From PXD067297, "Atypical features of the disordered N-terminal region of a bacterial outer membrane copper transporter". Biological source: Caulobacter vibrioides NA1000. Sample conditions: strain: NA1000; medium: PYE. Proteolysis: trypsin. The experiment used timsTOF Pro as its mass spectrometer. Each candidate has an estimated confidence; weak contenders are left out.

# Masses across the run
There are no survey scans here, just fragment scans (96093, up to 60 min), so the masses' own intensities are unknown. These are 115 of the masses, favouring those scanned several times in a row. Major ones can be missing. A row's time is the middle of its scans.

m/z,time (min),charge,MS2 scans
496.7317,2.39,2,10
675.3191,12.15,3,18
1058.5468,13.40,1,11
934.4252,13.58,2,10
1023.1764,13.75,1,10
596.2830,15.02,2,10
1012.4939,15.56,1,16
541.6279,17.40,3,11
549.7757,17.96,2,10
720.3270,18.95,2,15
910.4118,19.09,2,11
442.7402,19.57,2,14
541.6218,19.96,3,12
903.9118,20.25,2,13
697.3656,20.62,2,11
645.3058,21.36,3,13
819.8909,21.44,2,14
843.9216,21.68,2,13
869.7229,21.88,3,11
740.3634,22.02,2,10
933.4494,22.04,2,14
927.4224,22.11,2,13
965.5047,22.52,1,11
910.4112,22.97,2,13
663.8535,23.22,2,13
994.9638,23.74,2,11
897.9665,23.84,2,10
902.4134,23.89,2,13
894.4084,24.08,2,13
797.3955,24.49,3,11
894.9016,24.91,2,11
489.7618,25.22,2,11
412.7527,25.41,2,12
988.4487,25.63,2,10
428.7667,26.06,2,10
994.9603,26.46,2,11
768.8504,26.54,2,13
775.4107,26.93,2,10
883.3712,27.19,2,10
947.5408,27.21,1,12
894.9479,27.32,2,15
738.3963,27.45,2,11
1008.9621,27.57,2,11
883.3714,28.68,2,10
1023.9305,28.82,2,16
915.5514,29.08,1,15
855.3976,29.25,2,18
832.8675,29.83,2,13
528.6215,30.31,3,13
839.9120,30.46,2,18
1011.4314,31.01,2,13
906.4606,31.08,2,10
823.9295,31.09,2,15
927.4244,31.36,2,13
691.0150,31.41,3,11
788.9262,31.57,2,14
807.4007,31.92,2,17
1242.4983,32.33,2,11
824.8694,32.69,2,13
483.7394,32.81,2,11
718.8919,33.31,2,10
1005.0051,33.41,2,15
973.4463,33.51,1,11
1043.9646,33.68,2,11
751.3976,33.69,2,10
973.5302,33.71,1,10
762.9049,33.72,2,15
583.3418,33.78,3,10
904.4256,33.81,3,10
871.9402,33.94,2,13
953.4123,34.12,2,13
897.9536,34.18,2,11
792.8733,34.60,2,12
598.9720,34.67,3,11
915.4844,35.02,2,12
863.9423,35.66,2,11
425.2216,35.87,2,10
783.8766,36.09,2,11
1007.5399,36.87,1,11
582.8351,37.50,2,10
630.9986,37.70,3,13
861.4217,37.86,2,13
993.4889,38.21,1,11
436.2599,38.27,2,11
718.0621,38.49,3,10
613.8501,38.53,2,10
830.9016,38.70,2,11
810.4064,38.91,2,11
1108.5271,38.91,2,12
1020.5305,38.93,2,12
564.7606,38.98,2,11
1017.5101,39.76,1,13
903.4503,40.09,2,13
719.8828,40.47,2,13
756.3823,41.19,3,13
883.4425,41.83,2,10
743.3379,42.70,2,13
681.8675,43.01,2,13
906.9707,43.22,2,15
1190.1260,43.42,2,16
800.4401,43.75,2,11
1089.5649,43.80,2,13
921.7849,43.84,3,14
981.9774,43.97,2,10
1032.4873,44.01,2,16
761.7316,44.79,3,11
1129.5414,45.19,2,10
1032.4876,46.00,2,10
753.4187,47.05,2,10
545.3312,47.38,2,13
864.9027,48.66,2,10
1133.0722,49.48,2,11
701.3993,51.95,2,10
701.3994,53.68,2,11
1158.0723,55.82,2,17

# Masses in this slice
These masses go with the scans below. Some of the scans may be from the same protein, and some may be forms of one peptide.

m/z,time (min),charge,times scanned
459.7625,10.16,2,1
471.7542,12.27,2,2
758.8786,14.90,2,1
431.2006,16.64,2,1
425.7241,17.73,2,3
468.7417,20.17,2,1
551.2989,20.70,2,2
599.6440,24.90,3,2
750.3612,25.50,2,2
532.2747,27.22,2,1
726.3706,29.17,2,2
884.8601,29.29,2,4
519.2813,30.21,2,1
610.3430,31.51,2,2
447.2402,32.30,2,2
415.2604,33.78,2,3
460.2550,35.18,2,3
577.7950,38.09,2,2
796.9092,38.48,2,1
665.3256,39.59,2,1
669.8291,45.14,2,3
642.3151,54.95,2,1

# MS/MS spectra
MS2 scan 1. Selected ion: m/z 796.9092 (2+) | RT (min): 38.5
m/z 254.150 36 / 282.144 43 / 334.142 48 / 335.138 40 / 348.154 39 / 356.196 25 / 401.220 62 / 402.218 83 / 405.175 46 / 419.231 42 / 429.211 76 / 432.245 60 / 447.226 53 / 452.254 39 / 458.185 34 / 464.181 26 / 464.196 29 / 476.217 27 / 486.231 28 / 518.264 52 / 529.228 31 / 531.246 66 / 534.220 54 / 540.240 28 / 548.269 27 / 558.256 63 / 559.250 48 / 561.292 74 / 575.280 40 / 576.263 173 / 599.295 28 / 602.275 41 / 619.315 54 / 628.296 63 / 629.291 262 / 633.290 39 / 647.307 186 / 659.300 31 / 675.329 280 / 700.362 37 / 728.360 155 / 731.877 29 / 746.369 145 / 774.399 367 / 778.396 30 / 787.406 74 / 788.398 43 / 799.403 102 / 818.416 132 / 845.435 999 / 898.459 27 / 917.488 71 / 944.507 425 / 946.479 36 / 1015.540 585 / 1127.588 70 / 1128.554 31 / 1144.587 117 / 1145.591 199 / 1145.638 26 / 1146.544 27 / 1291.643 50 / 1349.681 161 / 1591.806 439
Peaks accounted for: nothing assigned
Candidates, best first: no reliable match
Some peaks fit a peptide that may have been co-isolated: EIGFEAVAVNEDVAK [z=2] - y4 432.245, b4 447.226, y5 561.292, b5 576.263, b6 647.307, y6 675.329, b7 746.369, y7 774.399, y8 845.435, y9 944.507, y10 1015.540, y11 1144.587

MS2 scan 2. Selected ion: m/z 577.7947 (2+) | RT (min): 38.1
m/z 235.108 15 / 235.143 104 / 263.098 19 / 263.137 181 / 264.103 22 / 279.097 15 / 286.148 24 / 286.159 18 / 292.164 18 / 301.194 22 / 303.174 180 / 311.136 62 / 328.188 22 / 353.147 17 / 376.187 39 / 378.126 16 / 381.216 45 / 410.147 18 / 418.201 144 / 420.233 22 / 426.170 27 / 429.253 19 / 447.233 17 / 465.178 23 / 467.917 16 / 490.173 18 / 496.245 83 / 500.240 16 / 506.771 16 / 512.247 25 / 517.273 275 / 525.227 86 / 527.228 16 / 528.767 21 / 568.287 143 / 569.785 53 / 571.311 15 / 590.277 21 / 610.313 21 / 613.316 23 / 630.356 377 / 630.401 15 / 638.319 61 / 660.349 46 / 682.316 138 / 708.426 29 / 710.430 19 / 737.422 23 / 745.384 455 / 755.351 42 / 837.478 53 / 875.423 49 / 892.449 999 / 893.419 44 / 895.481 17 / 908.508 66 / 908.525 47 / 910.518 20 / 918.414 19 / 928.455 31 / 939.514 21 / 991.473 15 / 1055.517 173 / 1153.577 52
Peaks accounted for:
235.143  a2
263.137  b2
286.148  y2-NH3
303.174  y2
311.136  int YF
328.188  int DLV
376.187  int FDL
418.201  y3
500.240  y4-NH3
517.273  y4
525.227  b4
630.356  y5
638.319  b5
745.384  y6
875.423  y7-NH3
892.449  y7
1055.517  y8
Candidates, best first:
- VYFDLVDQR (firm)
Protein: 2-oxoglutarate dehydrogenase E1 component (sucA, A0A0H3C4B5)

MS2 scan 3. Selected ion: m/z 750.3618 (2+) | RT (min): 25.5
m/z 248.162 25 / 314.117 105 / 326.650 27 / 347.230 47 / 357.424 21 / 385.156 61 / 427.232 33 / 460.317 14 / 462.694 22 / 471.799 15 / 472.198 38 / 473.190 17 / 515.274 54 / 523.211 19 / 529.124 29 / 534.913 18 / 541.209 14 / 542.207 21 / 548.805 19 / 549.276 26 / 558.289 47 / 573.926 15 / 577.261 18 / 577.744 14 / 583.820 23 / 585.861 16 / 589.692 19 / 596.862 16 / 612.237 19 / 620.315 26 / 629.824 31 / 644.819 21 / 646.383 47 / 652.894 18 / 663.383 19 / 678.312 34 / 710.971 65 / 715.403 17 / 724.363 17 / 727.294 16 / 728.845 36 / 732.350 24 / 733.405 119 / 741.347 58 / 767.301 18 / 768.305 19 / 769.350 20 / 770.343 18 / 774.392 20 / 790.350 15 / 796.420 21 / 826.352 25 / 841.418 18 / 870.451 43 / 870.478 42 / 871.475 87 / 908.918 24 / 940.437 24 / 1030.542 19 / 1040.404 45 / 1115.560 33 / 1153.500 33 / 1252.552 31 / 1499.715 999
Peaks accounted for:
248.162  y2
314.117  b3
347.230  y3
385.156  b4
427.232  y8-NH3++
460.317  y4
541.209  b6-H2O
549.276  y11-H2O++
558.289  y11++
577.261  b12++
612.237  b7-H2O
620.315  y13-H2O++
646.383  y6
715.403  y7-H2O
733.405  y7
741.347  parent-H2O++
767.301  b8
870.478  y8
1040.404  b11
1115.560  y11
1153.500  b12
1252.552  b13
1499.715  parent
Candidates, best first:
- C(pyrocam)VAASSAHSGELVTK (fair)
Protein: Stalk cross-band protein StpD (stpD, A0A0H3C9Z9), if the peptide is right

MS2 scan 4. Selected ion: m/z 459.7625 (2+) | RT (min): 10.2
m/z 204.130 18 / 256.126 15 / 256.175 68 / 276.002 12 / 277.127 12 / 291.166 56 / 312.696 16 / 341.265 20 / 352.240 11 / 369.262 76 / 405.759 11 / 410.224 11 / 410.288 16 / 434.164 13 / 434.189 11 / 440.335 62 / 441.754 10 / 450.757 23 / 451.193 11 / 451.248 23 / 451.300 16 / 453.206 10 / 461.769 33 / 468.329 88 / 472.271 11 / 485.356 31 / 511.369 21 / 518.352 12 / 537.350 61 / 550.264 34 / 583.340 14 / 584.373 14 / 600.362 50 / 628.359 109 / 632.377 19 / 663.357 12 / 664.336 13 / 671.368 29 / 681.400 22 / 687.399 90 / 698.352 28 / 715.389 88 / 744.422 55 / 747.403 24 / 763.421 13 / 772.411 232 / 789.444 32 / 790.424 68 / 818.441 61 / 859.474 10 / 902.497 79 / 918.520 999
Peaks accounted for:
256.175  b2
291.166  y3
341.265  a3
369.262  b3
434.164  y4-NH3
440.335  a4
450.757  parent-H2O++
451.193  y4
451.248  parent-NH3++
451.300  b4-NH3
468.329  b4
550.264  y5
600.362  a5
628.359  b5
687.399  a6
715.389  b6
744.422  a7
772.411  b7
918.520  parent
Candidates, best first:
- RVIVC(cam)SGK (firm)
Protein: 2-oxoglutarate dehydrogenase E1 component (sucA, A0A0H3C4B5)

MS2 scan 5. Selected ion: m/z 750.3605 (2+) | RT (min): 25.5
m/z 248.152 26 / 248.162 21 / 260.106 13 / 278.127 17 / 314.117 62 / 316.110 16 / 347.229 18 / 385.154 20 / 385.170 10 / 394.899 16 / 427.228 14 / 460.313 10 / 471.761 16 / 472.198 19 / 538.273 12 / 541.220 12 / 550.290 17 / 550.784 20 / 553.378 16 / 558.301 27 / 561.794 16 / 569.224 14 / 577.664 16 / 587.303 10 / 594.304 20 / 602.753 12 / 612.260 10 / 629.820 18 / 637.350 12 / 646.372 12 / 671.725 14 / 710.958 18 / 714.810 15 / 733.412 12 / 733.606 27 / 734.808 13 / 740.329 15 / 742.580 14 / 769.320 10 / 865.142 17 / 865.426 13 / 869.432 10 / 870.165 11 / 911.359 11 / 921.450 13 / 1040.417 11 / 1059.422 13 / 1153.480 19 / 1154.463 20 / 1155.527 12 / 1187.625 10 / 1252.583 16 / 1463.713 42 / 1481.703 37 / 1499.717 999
Peaks accounted for:
248.162  y2
314.117  b3
347.229  y3
385.154  b4
427.228  y8-NH3++
460.313  y4
646.372  y6
733.412  y7
911.359  b10
1040.417  b11
1153.480  b12
1252.583  b13
1499.717  parent
Candidates, best first:
- C(pyrocam)VAASSAHSGELVTK (tentative)
Protein: Stalk cross-band protein StpD (stpD, A0A0H3C9Z9), if the peptide is right

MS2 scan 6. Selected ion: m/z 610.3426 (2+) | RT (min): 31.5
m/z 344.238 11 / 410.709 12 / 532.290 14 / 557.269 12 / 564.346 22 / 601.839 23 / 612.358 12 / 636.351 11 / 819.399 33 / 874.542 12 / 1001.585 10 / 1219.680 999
Peaks accounted for:
557.269  b5
564.346  y4
601.839  parent-NH3++
819.399  b7
1219.680  parent
Candidates, best first:
- LGRDDVYLLR (good)
Protein: 2-oxoglutarate dehydrogenase E1 component (sucA, A0A0H3C4B5)

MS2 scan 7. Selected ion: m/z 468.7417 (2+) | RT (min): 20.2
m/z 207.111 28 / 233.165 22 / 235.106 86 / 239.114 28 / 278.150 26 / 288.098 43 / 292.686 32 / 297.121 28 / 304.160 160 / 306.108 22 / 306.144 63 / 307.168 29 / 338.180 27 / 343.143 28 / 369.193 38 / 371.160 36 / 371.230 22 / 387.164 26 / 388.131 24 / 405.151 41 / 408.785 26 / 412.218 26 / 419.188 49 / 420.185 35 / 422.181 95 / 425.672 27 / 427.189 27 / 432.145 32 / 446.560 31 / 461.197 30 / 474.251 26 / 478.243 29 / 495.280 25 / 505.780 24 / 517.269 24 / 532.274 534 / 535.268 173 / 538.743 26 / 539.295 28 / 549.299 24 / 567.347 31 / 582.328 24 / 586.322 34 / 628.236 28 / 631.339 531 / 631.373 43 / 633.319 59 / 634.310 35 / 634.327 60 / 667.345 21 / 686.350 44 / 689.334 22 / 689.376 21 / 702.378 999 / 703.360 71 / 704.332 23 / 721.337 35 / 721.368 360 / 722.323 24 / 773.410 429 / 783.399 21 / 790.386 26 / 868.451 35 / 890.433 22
Peaks accounted for:
207.111  a2
235.106  b2
278.150  a3
304.160  y2
306.144  b3
307.168  y5-H2O++
419.188  y3
532.274  y4
631.339  y5
633.319  b6
702.378  y6
773.410  y7
Candidates, best first:
- YAAVIDER (firm)
Protein: AsnC-family transcriptional regulator (CCNA_03688, A0A0H3CFN2)

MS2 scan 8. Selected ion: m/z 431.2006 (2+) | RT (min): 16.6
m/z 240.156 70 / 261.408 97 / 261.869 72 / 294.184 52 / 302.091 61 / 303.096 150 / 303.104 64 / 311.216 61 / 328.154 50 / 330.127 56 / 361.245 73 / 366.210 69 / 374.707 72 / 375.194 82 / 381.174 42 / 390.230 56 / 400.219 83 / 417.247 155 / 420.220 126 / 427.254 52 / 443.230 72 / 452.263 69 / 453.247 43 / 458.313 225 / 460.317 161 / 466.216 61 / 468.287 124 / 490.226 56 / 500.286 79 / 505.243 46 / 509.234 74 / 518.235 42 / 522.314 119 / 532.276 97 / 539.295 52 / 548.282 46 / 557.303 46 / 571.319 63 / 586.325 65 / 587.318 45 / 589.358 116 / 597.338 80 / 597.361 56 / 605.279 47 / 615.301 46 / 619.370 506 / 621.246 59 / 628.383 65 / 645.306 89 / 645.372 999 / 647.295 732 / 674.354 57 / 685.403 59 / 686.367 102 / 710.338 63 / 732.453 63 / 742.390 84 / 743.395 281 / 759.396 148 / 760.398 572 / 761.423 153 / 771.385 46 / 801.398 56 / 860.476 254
Peaks accounted for:
330.127  b3
400.219  y3-NH3
417.247  y3
532.276  y4
647.295  y5
Candidates, best first:
- DVDDLER (good)
Protein: AsnC-family transcriptional regulator (CCNA_03688, A0A0H3CFN2)

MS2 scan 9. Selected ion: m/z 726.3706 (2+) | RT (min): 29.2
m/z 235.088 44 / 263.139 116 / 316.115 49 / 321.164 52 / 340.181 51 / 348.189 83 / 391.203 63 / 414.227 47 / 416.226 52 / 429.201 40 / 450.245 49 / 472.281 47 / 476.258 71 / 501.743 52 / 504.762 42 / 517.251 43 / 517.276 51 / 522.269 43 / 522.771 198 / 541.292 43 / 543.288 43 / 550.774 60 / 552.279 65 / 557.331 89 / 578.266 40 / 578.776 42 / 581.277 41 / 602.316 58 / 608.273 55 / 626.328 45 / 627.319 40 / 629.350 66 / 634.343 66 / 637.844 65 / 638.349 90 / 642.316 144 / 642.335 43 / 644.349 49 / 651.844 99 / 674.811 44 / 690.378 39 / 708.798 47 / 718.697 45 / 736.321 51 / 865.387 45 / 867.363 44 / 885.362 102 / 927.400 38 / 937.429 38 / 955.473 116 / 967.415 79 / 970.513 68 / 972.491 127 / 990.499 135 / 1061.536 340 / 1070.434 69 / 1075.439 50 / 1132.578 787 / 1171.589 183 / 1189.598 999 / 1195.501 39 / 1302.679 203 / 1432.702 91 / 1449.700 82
Peaks accounted for:
263.139  b2
391.203  y4
476.258  b4
522.269  b11-H2O++
627.319  b6-NH3
644.349  b6
651.844  b14++
972.491  b10-H2O
990.499  b10
1061.536  b11
1132.578  b12
1171.589  b13-H2O
1189.598  b13
1302.679  b14
Candidates, best first:
- YVGRPASASTAAGLM (firm)
Protein: 2-oxoglutarate dehydrogenase E1 component (sucA, A0A0H3C4B5)

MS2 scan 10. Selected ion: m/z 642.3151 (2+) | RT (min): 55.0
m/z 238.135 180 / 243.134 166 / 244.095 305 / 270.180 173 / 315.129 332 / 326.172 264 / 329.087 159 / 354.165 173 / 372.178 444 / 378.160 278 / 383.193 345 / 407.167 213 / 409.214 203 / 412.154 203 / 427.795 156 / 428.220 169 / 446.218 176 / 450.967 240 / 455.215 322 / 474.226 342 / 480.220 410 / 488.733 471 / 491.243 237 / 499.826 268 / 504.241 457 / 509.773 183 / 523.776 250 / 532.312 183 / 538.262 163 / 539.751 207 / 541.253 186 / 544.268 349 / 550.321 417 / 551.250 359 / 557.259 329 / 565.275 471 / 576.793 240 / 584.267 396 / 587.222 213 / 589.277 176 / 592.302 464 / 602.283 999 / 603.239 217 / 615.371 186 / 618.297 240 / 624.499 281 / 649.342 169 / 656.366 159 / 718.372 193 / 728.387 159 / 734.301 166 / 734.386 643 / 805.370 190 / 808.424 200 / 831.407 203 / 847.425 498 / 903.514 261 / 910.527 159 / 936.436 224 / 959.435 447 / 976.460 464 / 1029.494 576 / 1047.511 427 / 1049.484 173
Peaks accounted for:
243.134  b2
315.129  int NEA
354.165  b3-H2O
372.178  b3
455.215  b4-H2O
551.250  y5
602.283  b5-H2O
847.425  b7
959.435  b8-NH3
976.460  b8
1029.494  b9-H2O
1047.511  b9
Candidates, best first:
- ELETFLNEAFA (firm)
Protein: 2-oxoglutarate dehydrogenase E1 component (sucA, A0A0H3C4B5)

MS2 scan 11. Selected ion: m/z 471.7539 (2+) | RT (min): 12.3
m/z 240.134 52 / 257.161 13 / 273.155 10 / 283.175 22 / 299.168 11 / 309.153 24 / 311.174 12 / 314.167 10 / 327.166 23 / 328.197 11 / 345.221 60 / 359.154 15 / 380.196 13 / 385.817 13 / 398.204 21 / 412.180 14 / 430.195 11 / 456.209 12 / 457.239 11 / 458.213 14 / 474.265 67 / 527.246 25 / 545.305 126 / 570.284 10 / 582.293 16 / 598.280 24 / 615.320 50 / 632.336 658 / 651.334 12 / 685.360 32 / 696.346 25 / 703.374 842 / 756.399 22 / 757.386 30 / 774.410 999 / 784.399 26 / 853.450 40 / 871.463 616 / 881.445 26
Peaks accounted for:
240.134  b3
257.161  y2-NH3
273.155  y5++
283.175  a4
311.174  b4
327.166  int PAAS
328.197  y3-NH3
345.221  y3
359.154  int ASAE
380.196  b5-H2O
398.204  b5
457.239  y4-NH3
474.265  y4
527.246  int PAASAE
545.305  y5
570.284  a7
598.280  b7
632.336  y6
685.360  y7-H2O
703.374  y7
756.399  y8-H2O
757.386  y8-NH3
774.410  y8
853.450  y9-H2O
871.463  y9
Candidates, best first:
- APAASAEAVR (firm)
Protein: 2-oxoglutarate dehydrogenase E1 component (sucA, A0A0H3C4B5)

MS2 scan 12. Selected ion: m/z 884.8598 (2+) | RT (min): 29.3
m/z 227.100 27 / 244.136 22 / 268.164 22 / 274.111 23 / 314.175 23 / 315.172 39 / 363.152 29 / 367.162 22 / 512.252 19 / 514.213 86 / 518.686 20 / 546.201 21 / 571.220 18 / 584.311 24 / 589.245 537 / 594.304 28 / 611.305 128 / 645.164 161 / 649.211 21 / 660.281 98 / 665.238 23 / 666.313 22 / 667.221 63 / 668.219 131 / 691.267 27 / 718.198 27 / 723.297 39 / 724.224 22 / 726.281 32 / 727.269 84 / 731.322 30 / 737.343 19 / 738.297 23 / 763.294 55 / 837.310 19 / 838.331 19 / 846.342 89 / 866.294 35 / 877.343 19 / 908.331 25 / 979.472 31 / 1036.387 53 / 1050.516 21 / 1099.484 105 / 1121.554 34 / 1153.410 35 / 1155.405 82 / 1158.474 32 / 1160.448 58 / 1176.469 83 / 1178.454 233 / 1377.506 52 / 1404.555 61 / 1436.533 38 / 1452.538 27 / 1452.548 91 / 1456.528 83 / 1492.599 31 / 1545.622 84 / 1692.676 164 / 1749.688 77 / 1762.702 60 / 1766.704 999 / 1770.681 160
Peaks accounted for: nothing assigned
Candidates, best first: no reliable match

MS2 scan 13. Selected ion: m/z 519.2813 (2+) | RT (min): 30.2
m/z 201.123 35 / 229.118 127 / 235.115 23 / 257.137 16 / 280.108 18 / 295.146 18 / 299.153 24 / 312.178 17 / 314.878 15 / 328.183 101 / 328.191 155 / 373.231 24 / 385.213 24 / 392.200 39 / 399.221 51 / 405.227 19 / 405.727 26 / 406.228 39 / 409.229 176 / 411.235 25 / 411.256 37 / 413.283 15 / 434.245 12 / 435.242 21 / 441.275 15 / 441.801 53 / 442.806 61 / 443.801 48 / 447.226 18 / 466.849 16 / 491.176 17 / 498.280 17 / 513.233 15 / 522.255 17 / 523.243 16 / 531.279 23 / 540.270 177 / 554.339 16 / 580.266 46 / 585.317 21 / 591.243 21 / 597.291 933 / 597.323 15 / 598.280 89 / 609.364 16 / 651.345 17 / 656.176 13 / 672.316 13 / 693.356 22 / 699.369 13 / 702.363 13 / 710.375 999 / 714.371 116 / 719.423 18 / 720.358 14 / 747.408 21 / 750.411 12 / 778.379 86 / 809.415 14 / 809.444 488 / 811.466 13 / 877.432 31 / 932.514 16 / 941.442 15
Peaks accounted for:
201.123  a2
229.118  b2
299.153  y5++
312.178  y2
328.183  b3
392.200  y3-NH3
405.227  y7++
409.229  y3
523.243  y4-NH3
540.270  y4
580.266  y5-NH3
597.291  y5
710.375  y6
809.444  y7
Candidates, best first:
- DIVLGMPHR (firm)
Protein: 2-oxoglutarate dehydrogenase E1 component (sucA, A0A0H3C4B5)

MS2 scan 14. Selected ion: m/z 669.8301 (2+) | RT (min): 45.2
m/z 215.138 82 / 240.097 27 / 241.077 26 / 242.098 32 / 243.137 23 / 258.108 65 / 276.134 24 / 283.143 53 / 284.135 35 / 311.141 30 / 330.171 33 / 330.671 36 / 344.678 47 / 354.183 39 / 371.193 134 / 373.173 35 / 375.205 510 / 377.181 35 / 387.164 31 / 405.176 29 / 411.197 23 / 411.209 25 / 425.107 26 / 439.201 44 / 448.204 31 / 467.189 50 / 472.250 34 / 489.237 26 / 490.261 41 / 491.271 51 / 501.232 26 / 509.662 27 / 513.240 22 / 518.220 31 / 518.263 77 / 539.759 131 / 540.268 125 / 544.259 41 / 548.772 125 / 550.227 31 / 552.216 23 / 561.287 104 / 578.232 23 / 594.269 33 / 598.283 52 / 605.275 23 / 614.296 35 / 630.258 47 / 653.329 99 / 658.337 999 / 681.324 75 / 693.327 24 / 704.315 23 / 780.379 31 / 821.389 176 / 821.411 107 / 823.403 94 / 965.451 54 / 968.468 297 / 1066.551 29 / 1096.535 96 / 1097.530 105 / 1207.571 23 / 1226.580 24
Peaks accounted for:
215.138  a2
240.097  int EQ-H2O
243.137  b2
258.108  int EQ
276.134  int QF
283.143  int FY-CO
311.141  int FY
371.193  b3
375.205  y3
387.164  int EQF-H2O
405.176  int EQF
411.209  y6++
439.201  int QFY
501.232  b4-NH3
518.263  b4
544.259  y4-NH3
548.772  y8++
561.287  y4
594.269  int FYPW
653.329  a5
658.337  y5
681.324  b5
821.411  y6
968.468  y7
1096.535  y8
1097.530  y8 13C
1207.571  y9-H2O
Candidates, best first:
- LEQFYPWPMK (firm)
Protein: 2-oxoglutarate dehydrogenase E1 component (sucA, A0A0H3C4B5)

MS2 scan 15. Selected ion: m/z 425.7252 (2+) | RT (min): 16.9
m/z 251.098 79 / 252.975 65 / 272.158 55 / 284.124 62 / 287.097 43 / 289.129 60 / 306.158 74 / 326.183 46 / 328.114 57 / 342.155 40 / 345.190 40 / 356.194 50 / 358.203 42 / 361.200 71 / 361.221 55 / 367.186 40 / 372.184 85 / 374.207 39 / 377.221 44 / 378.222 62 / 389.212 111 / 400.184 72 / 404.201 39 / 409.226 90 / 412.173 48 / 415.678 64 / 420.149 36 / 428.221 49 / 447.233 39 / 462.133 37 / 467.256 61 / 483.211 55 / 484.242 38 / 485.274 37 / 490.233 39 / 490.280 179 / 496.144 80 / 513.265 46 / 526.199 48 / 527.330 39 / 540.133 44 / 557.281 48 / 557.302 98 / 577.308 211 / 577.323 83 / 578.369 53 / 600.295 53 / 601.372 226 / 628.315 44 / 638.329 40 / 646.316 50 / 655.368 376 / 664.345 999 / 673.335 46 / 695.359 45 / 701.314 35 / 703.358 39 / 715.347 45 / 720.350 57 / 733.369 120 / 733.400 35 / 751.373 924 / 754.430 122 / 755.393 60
Peaks accounted for:
272.158  int SIA
289.129  y2-NH3
306.158  y2
367.186  y7-H2O++
490.280  y4
577.308  y5
664.345  y6
733.369  y7-H2O
751.373  y7
Candidates, best first:
- VSSSIAMR (firm)
Protein: AsnC-family transcriptional regulator (CCNA_03688, A0A0H3CFN2)

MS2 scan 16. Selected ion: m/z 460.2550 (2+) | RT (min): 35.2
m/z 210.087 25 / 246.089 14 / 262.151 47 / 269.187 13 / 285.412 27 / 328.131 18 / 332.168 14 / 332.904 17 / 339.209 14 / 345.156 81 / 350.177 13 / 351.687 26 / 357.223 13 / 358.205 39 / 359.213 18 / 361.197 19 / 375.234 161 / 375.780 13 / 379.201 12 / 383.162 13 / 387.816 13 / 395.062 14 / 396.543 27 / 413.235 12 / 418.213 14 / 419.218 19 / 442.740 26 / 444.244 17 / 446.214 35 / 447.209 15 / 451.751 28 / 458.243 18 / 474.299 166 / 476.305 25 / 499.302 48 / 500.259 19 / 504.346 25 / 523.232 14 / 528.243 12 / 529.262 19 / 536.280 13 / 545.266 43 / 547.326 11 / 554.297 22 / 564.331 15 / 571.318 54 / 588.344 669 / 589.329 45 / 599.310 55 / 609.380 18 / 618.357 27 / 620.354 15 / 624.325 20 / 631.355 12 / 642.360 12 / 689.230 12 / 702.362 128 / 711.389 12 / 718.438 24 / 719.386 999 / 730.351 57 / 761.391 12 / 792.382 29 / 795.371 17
Peaks accounted for:
246.089  int MN
262.151  y2
332.168  b3
345.156  int MNV
351.687  y6-NH3++
357.223  y3-H2O
358.205  y3-NH3
375.234  y3
418.213  a4
446.214  b4
458.243  int LMNV
474.299  y4
528.243  b5-NH3
545.266  b5
571.318  y5-NH3
588.344  y5
702.362  y6-NH3
719.386  y6
Candidates, best first:
- SLMNVLSR (firm)
Protein: 2-oxoglutarate dehydrogenase E1 component (sucA, A0A0H3C4B5)

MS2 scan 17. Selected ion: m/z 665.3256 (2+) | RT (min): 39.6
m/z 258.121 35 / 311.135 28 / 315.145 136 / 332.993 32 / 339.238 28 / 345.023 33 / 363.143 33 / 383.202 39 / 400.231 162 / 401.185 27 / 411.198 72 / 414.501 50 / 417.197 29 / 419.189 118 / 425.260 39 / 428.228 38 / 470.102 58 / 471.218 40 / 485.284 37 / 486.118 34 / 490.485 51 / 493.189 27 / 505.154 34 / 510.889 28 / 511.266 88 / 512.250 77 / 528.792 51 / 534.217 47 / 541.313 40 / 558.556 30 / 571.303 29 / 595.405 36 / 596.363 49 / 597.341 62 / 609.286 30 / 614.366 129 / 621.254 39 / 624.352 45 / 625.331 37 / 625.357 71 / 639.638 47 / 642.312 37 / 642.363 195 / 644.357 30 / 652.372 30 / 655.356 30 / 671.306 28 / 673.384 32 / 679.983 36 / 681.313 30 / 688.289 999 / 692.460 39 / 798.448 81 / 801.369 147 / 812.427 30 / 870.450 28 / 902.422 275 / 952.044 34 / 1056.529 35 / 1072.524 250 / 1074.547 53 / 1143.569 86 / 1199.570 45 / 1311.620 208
Peaks accounted for:
258.121  b2
315.145  b3
400.231  a4
401.185  y7++
419.189  y3
428.228  b4
511.266  b5-H2O
534.217  y4
614.366  a6
624.352  b6-H2O
642.363  b6
688.289  y6
801.369  y7
902.422  y8
1072.524  y10
1143.569  y11
Candidates, best first:
- WAGLTLPGDEDR (firm)
Protein: 2-oxoglutarate dehydrogenase E1 component (sucA, A0A0H3C4B5)

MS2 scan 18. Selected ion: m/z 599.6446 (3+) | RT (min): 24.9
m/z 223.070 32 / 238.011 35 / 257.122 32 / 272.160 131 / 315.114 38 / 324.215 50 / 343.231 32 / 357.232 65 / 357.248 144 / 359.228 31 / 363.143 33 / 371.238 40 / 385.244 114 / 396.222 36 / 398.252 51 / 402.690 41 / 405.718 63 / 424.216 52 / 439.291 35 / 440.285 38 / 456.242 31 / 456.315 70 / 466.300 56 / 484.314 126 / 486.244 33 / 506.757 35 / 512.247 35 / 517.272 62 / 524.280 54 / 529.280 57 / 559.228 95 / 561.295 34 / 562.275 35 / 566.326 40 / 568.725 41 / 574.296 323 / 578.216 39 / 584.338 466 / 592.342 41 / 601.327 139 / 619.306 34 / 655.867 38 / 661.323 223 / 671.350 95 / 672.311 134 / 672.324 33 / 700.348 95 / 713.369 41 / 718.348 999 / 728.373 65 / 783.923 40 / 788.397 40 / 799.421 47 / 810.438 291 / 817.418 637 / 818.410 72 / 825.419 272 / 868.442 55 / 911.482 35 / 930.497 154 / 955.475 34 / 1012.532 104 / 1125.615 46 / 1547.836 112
Peaks accounted for:
405.718  y7++
456.242  y8++
559.228  b5
566.326  y5-H2O
584.338  y5
672.311  b6
713.369  y6
810.438  y7
868.442  b8-H2O
911.482  y8
1012.532  y9
1125.615  y10
1547.836  y14-H2O
Candidates, best first:
- AC(cam)QQALLTTPEPPKDK (good)
Protein: Stalk cross-band protein StpD (stpD, A0A0H3C9Z9)

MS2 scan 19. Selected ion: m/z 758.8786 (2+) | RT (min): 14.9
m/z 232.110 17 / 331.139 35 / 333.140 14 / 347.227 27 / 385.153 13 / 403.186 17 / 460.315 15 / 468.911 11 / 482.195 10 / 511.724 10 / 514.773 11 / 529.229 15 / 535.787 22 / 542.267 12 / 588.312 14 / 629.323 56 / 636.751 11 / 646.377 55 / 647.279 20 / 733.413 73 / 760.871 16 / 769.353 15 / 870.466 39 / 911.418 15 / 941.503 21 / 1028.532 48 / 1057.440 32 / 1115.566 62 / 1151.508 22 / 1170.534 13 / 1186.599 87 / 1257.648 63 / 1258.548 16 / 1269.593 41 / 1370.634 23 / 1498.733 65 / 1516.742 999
Peaks accounted for:
232.110  a2
331.139  b3
347.227  y3
460.315  y4
514.773  y10++
529.229  b11++
629.323  y13++
646.377  y6
647.279  b7
733.413  y7
870.466  y8
941.503  y9
1028.532  y10
1057.440  b11
1115.566  y11
1170.534  b12
1186.599  y12
1257.648  y13
1269.593  b13
1370.634  b14
1516.742  parent
Candidates, best first:
- C(cam)VAASSAHSGELVTK (firm)
Protein: Stalk cross-band protein StpD (stpD, A0A0H3C9Z9)

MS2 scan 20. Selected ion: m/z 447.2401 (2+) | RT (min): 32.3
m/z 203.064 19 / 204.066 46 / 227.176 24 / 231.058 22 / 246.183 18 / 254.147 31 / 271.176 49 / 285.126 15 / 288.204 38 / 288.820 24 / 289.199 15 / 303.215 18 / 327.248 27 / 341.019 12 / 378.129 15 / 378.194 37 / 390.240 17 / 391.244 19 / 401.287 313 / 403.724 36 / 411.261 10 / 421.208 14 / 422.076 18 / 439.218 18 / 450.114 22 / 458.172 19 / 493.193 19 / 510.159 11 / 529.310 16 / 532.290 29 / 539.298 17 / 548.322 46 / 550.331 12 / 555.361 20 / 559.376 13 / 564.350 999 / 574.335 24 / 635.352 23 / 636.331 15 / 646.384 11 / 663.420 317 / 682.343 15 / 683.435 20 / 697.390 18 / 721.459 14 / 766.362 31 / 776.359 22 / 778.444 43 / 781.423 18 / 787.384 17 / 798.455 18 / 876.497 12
Relative to scan 6, this peptide measures about 326.20 Da lighter. The peaks in common include scan 6's y4. Moved by the same mass: that scan's b5 to 231.058 (b2 here), b7 to 493.193 (b4 here).
Peaks accounted for:
203.064  a2
227.176  int LL
231.058  b2
271.176  y2-NH3
288.204  y2
390.240  int YLL
401.287  y3
493.193  b4
564.350  y4
646.384  y5-NH3
663.420  y5
778.444  y6
Candidates, best first:
- DDVYLLR (firm)
Protein: 2-oxoglutarate dehydrogenase E1 component (sucA, A0A0H3C4B5)

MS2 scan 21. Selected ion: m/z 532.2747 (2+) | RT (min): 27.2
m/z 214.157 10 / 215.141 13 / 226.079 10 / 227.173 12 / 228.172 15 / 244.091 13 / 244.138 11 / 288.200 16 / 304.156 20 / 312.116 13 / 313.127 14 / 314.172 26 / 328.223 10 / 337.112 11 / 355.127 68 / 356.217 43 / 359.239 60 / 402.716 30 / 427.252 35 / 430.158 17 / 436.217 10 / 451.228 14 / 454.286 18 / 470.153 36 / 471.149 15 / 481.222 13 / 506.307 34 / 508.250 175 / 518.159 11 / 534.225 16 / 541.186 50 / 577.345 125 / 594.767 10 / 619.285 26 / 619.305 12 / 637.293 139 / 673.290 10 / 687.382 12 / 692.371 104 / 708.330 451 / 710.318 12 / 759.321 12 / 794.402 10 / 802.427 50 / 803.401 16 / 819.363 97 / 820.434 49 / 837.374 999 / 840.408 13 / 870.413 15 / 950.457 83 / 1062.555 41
Peaks accounted for:
227.173  b2
314.172  int IEA
328.223  a3
356.217  b3
427.252  b4
451.228  y3
508.250  y4
619.285  y5-H2O
637.293  y5
708.330  y6
819.363  y7-H2O
837.374  y7
950.457  y8
Candidates, best first:
- LIEAEGFER (firm)
Protein: 2-oxoglutarate dehydrogenase E1 component (sucA, A0A0H3C4B5)

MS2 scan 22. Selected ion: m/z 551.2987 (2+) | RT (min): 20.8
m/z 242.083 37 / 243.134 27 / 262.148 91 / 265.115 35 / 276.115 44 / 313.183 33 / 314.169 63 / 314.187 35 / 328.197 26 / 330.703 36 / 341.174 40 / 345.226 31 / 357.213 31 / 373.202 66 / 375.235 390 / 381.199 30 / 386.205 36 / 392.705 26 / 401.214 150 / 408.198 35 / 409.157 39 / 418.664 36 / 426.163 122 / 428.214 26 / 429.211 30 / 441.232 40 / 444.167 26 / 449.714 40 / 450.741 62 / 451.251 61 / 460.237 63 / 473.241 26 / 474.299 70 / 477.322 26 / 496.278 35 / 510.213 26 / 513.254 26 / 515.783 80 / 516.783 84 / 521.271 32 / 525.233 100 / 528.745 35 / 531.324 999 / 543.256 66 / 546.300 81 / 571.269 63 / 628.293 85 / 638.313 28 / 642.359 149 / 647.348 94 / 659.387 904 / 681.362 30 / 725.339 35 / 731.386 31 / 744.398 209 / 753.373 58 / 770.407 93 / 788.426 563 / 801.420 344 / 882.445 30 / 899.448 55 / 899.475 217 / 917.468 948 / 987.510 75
Peaks accounted for:
243.134  int LE
262.148  y2
314.169  b3
375.235  y3
386.205  y7-NH3++
474.299  y4
515.783  y9++
531.324  y5
571.269  b5
628.293  b6
642.359  y6-NH3
659.387  y6
770.407  y7-H2O
788.426  y7
899.448  y8-H2O
917.468  y8
Candidates, best first:
- ALEEQGVISR (firm)
Protein: AsnC-family transcriptional regulator (CCNA_03688, A0A0H3CFN2)
Looks chimeric with: ISVGPTGGSAVR [z=2] - y3 345.226, b4 357.213, y6 546.300, y7 647.348, y8 744.398, y9 801.420

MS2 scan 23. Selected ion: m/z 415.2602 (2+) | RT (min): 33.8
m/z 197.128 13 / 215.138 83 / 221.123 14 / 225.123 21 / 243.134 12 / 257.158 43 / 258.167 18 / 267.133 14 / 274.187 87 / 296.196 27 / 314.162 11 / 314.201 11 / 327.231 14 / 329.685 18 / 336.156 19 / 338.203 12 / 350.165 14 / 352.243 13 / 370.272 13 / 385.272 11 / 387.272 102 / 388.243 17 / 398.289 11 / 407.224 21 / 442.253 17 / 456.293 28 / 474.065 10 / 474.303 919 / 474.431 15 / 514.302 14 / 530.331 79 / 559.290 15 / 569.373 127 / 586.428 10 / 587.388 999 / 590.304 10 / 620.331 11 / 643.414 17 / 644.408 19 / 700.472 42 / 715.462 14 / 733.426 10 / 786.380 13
Peaks accounted for:
215.138  a2
225.123  b2-H2O
243.134  b2
257.158  y2-NH3
274.187  y2
338.203  b3-H2O
387.272  y3
456.293  y4-H2O
474.303  y4
569.373  y5-H2O
587.388  y5
700.472  y6
Candidates, best first:
- EILSIVR (firm)
Protein: 2-oxoglutarate dehydrogenase E1 component (sucA, A0A0H3C4B5)

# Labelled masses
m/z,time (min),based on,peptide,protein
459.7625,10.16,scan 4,RVIVC(cam)SGK,sucA
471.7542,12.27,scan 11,APAASAEAVR,sucA
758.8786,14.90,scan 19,C(cam)VAASSAHSGELVTK,stpD
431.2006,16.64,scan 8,DVDDLER,AsnC-family transcriptional regulator (A0A0H3CFN2)
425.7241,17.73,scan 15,VSSSIAMR,AsnC-family transcriptional regulator (A0A0H3CFN2)
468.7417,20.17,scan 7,YAAVIDER,AsnC-family transcriptional regulator (A0A0H3CFN2)
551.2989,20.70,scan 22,ALEEQGVISR,AsnC-family transcriptional regulator (A0A0H3CFN2)
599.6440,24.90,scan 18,AC(cam)QQALLTTPEPPKDK,stpD
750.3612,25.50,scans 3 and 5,C(pyrocam)VAASSAHSGELVTK (uncertain),"stpD, if the peptide is right"
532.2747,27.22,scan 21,LIEAEGFER,sucA
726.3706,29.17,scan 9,YVGRPASASTAAGLM,sucA
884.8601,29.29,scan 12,unlabelled,-
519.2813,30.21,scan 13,DIVLGMPHR,sucA
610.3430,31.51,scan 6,LGRDDVYLLR,sucA
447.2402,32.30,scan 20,DDVYLLR,sucA
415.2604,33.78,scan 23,EILSIVR,sucA
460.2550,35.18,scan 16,SLMNVLSR,sucA
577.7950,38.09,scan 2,VYFDLVDQR,sucA
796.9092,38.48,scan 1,unlabelled,-
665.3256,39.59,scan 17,WAGLTLPGDEDR,sucA
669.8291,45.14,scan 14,LEQFYPWPMK,sucA
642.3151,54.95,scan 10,ELETFLNEAFA,sucA

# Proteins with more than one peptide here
- Scans 2, 4, 6, 9, 10, 11, 13, 14, 16, 17, 20, 21 and 23: 13 peptides of 2-oxoglutarate dehydrogenase E1 component (sucA, A0A0H3C4B5). These scans cover residues 106-115, 186-192, 240-248, 286-294, 574-585, 869-885, 888-915, 957-971 and 977-987 of its 987 residues.
- Scans 7, 8, 15 and 22: 4 peptides of AsnC-family transcriptional regulator (CCNA_03688, A0A0H3CFN2). These scans cover residues 47-64, 119-125 and 140-147 of its 157 residues.
- Scans 18 and 19: 2 peptides of Stalk cross-band protein StpD (stpD, A0A0H3C9Z9). These scans cover residues 71-85 and 239-254 of its 261 residues. Scans 3 and 5 may belong here too.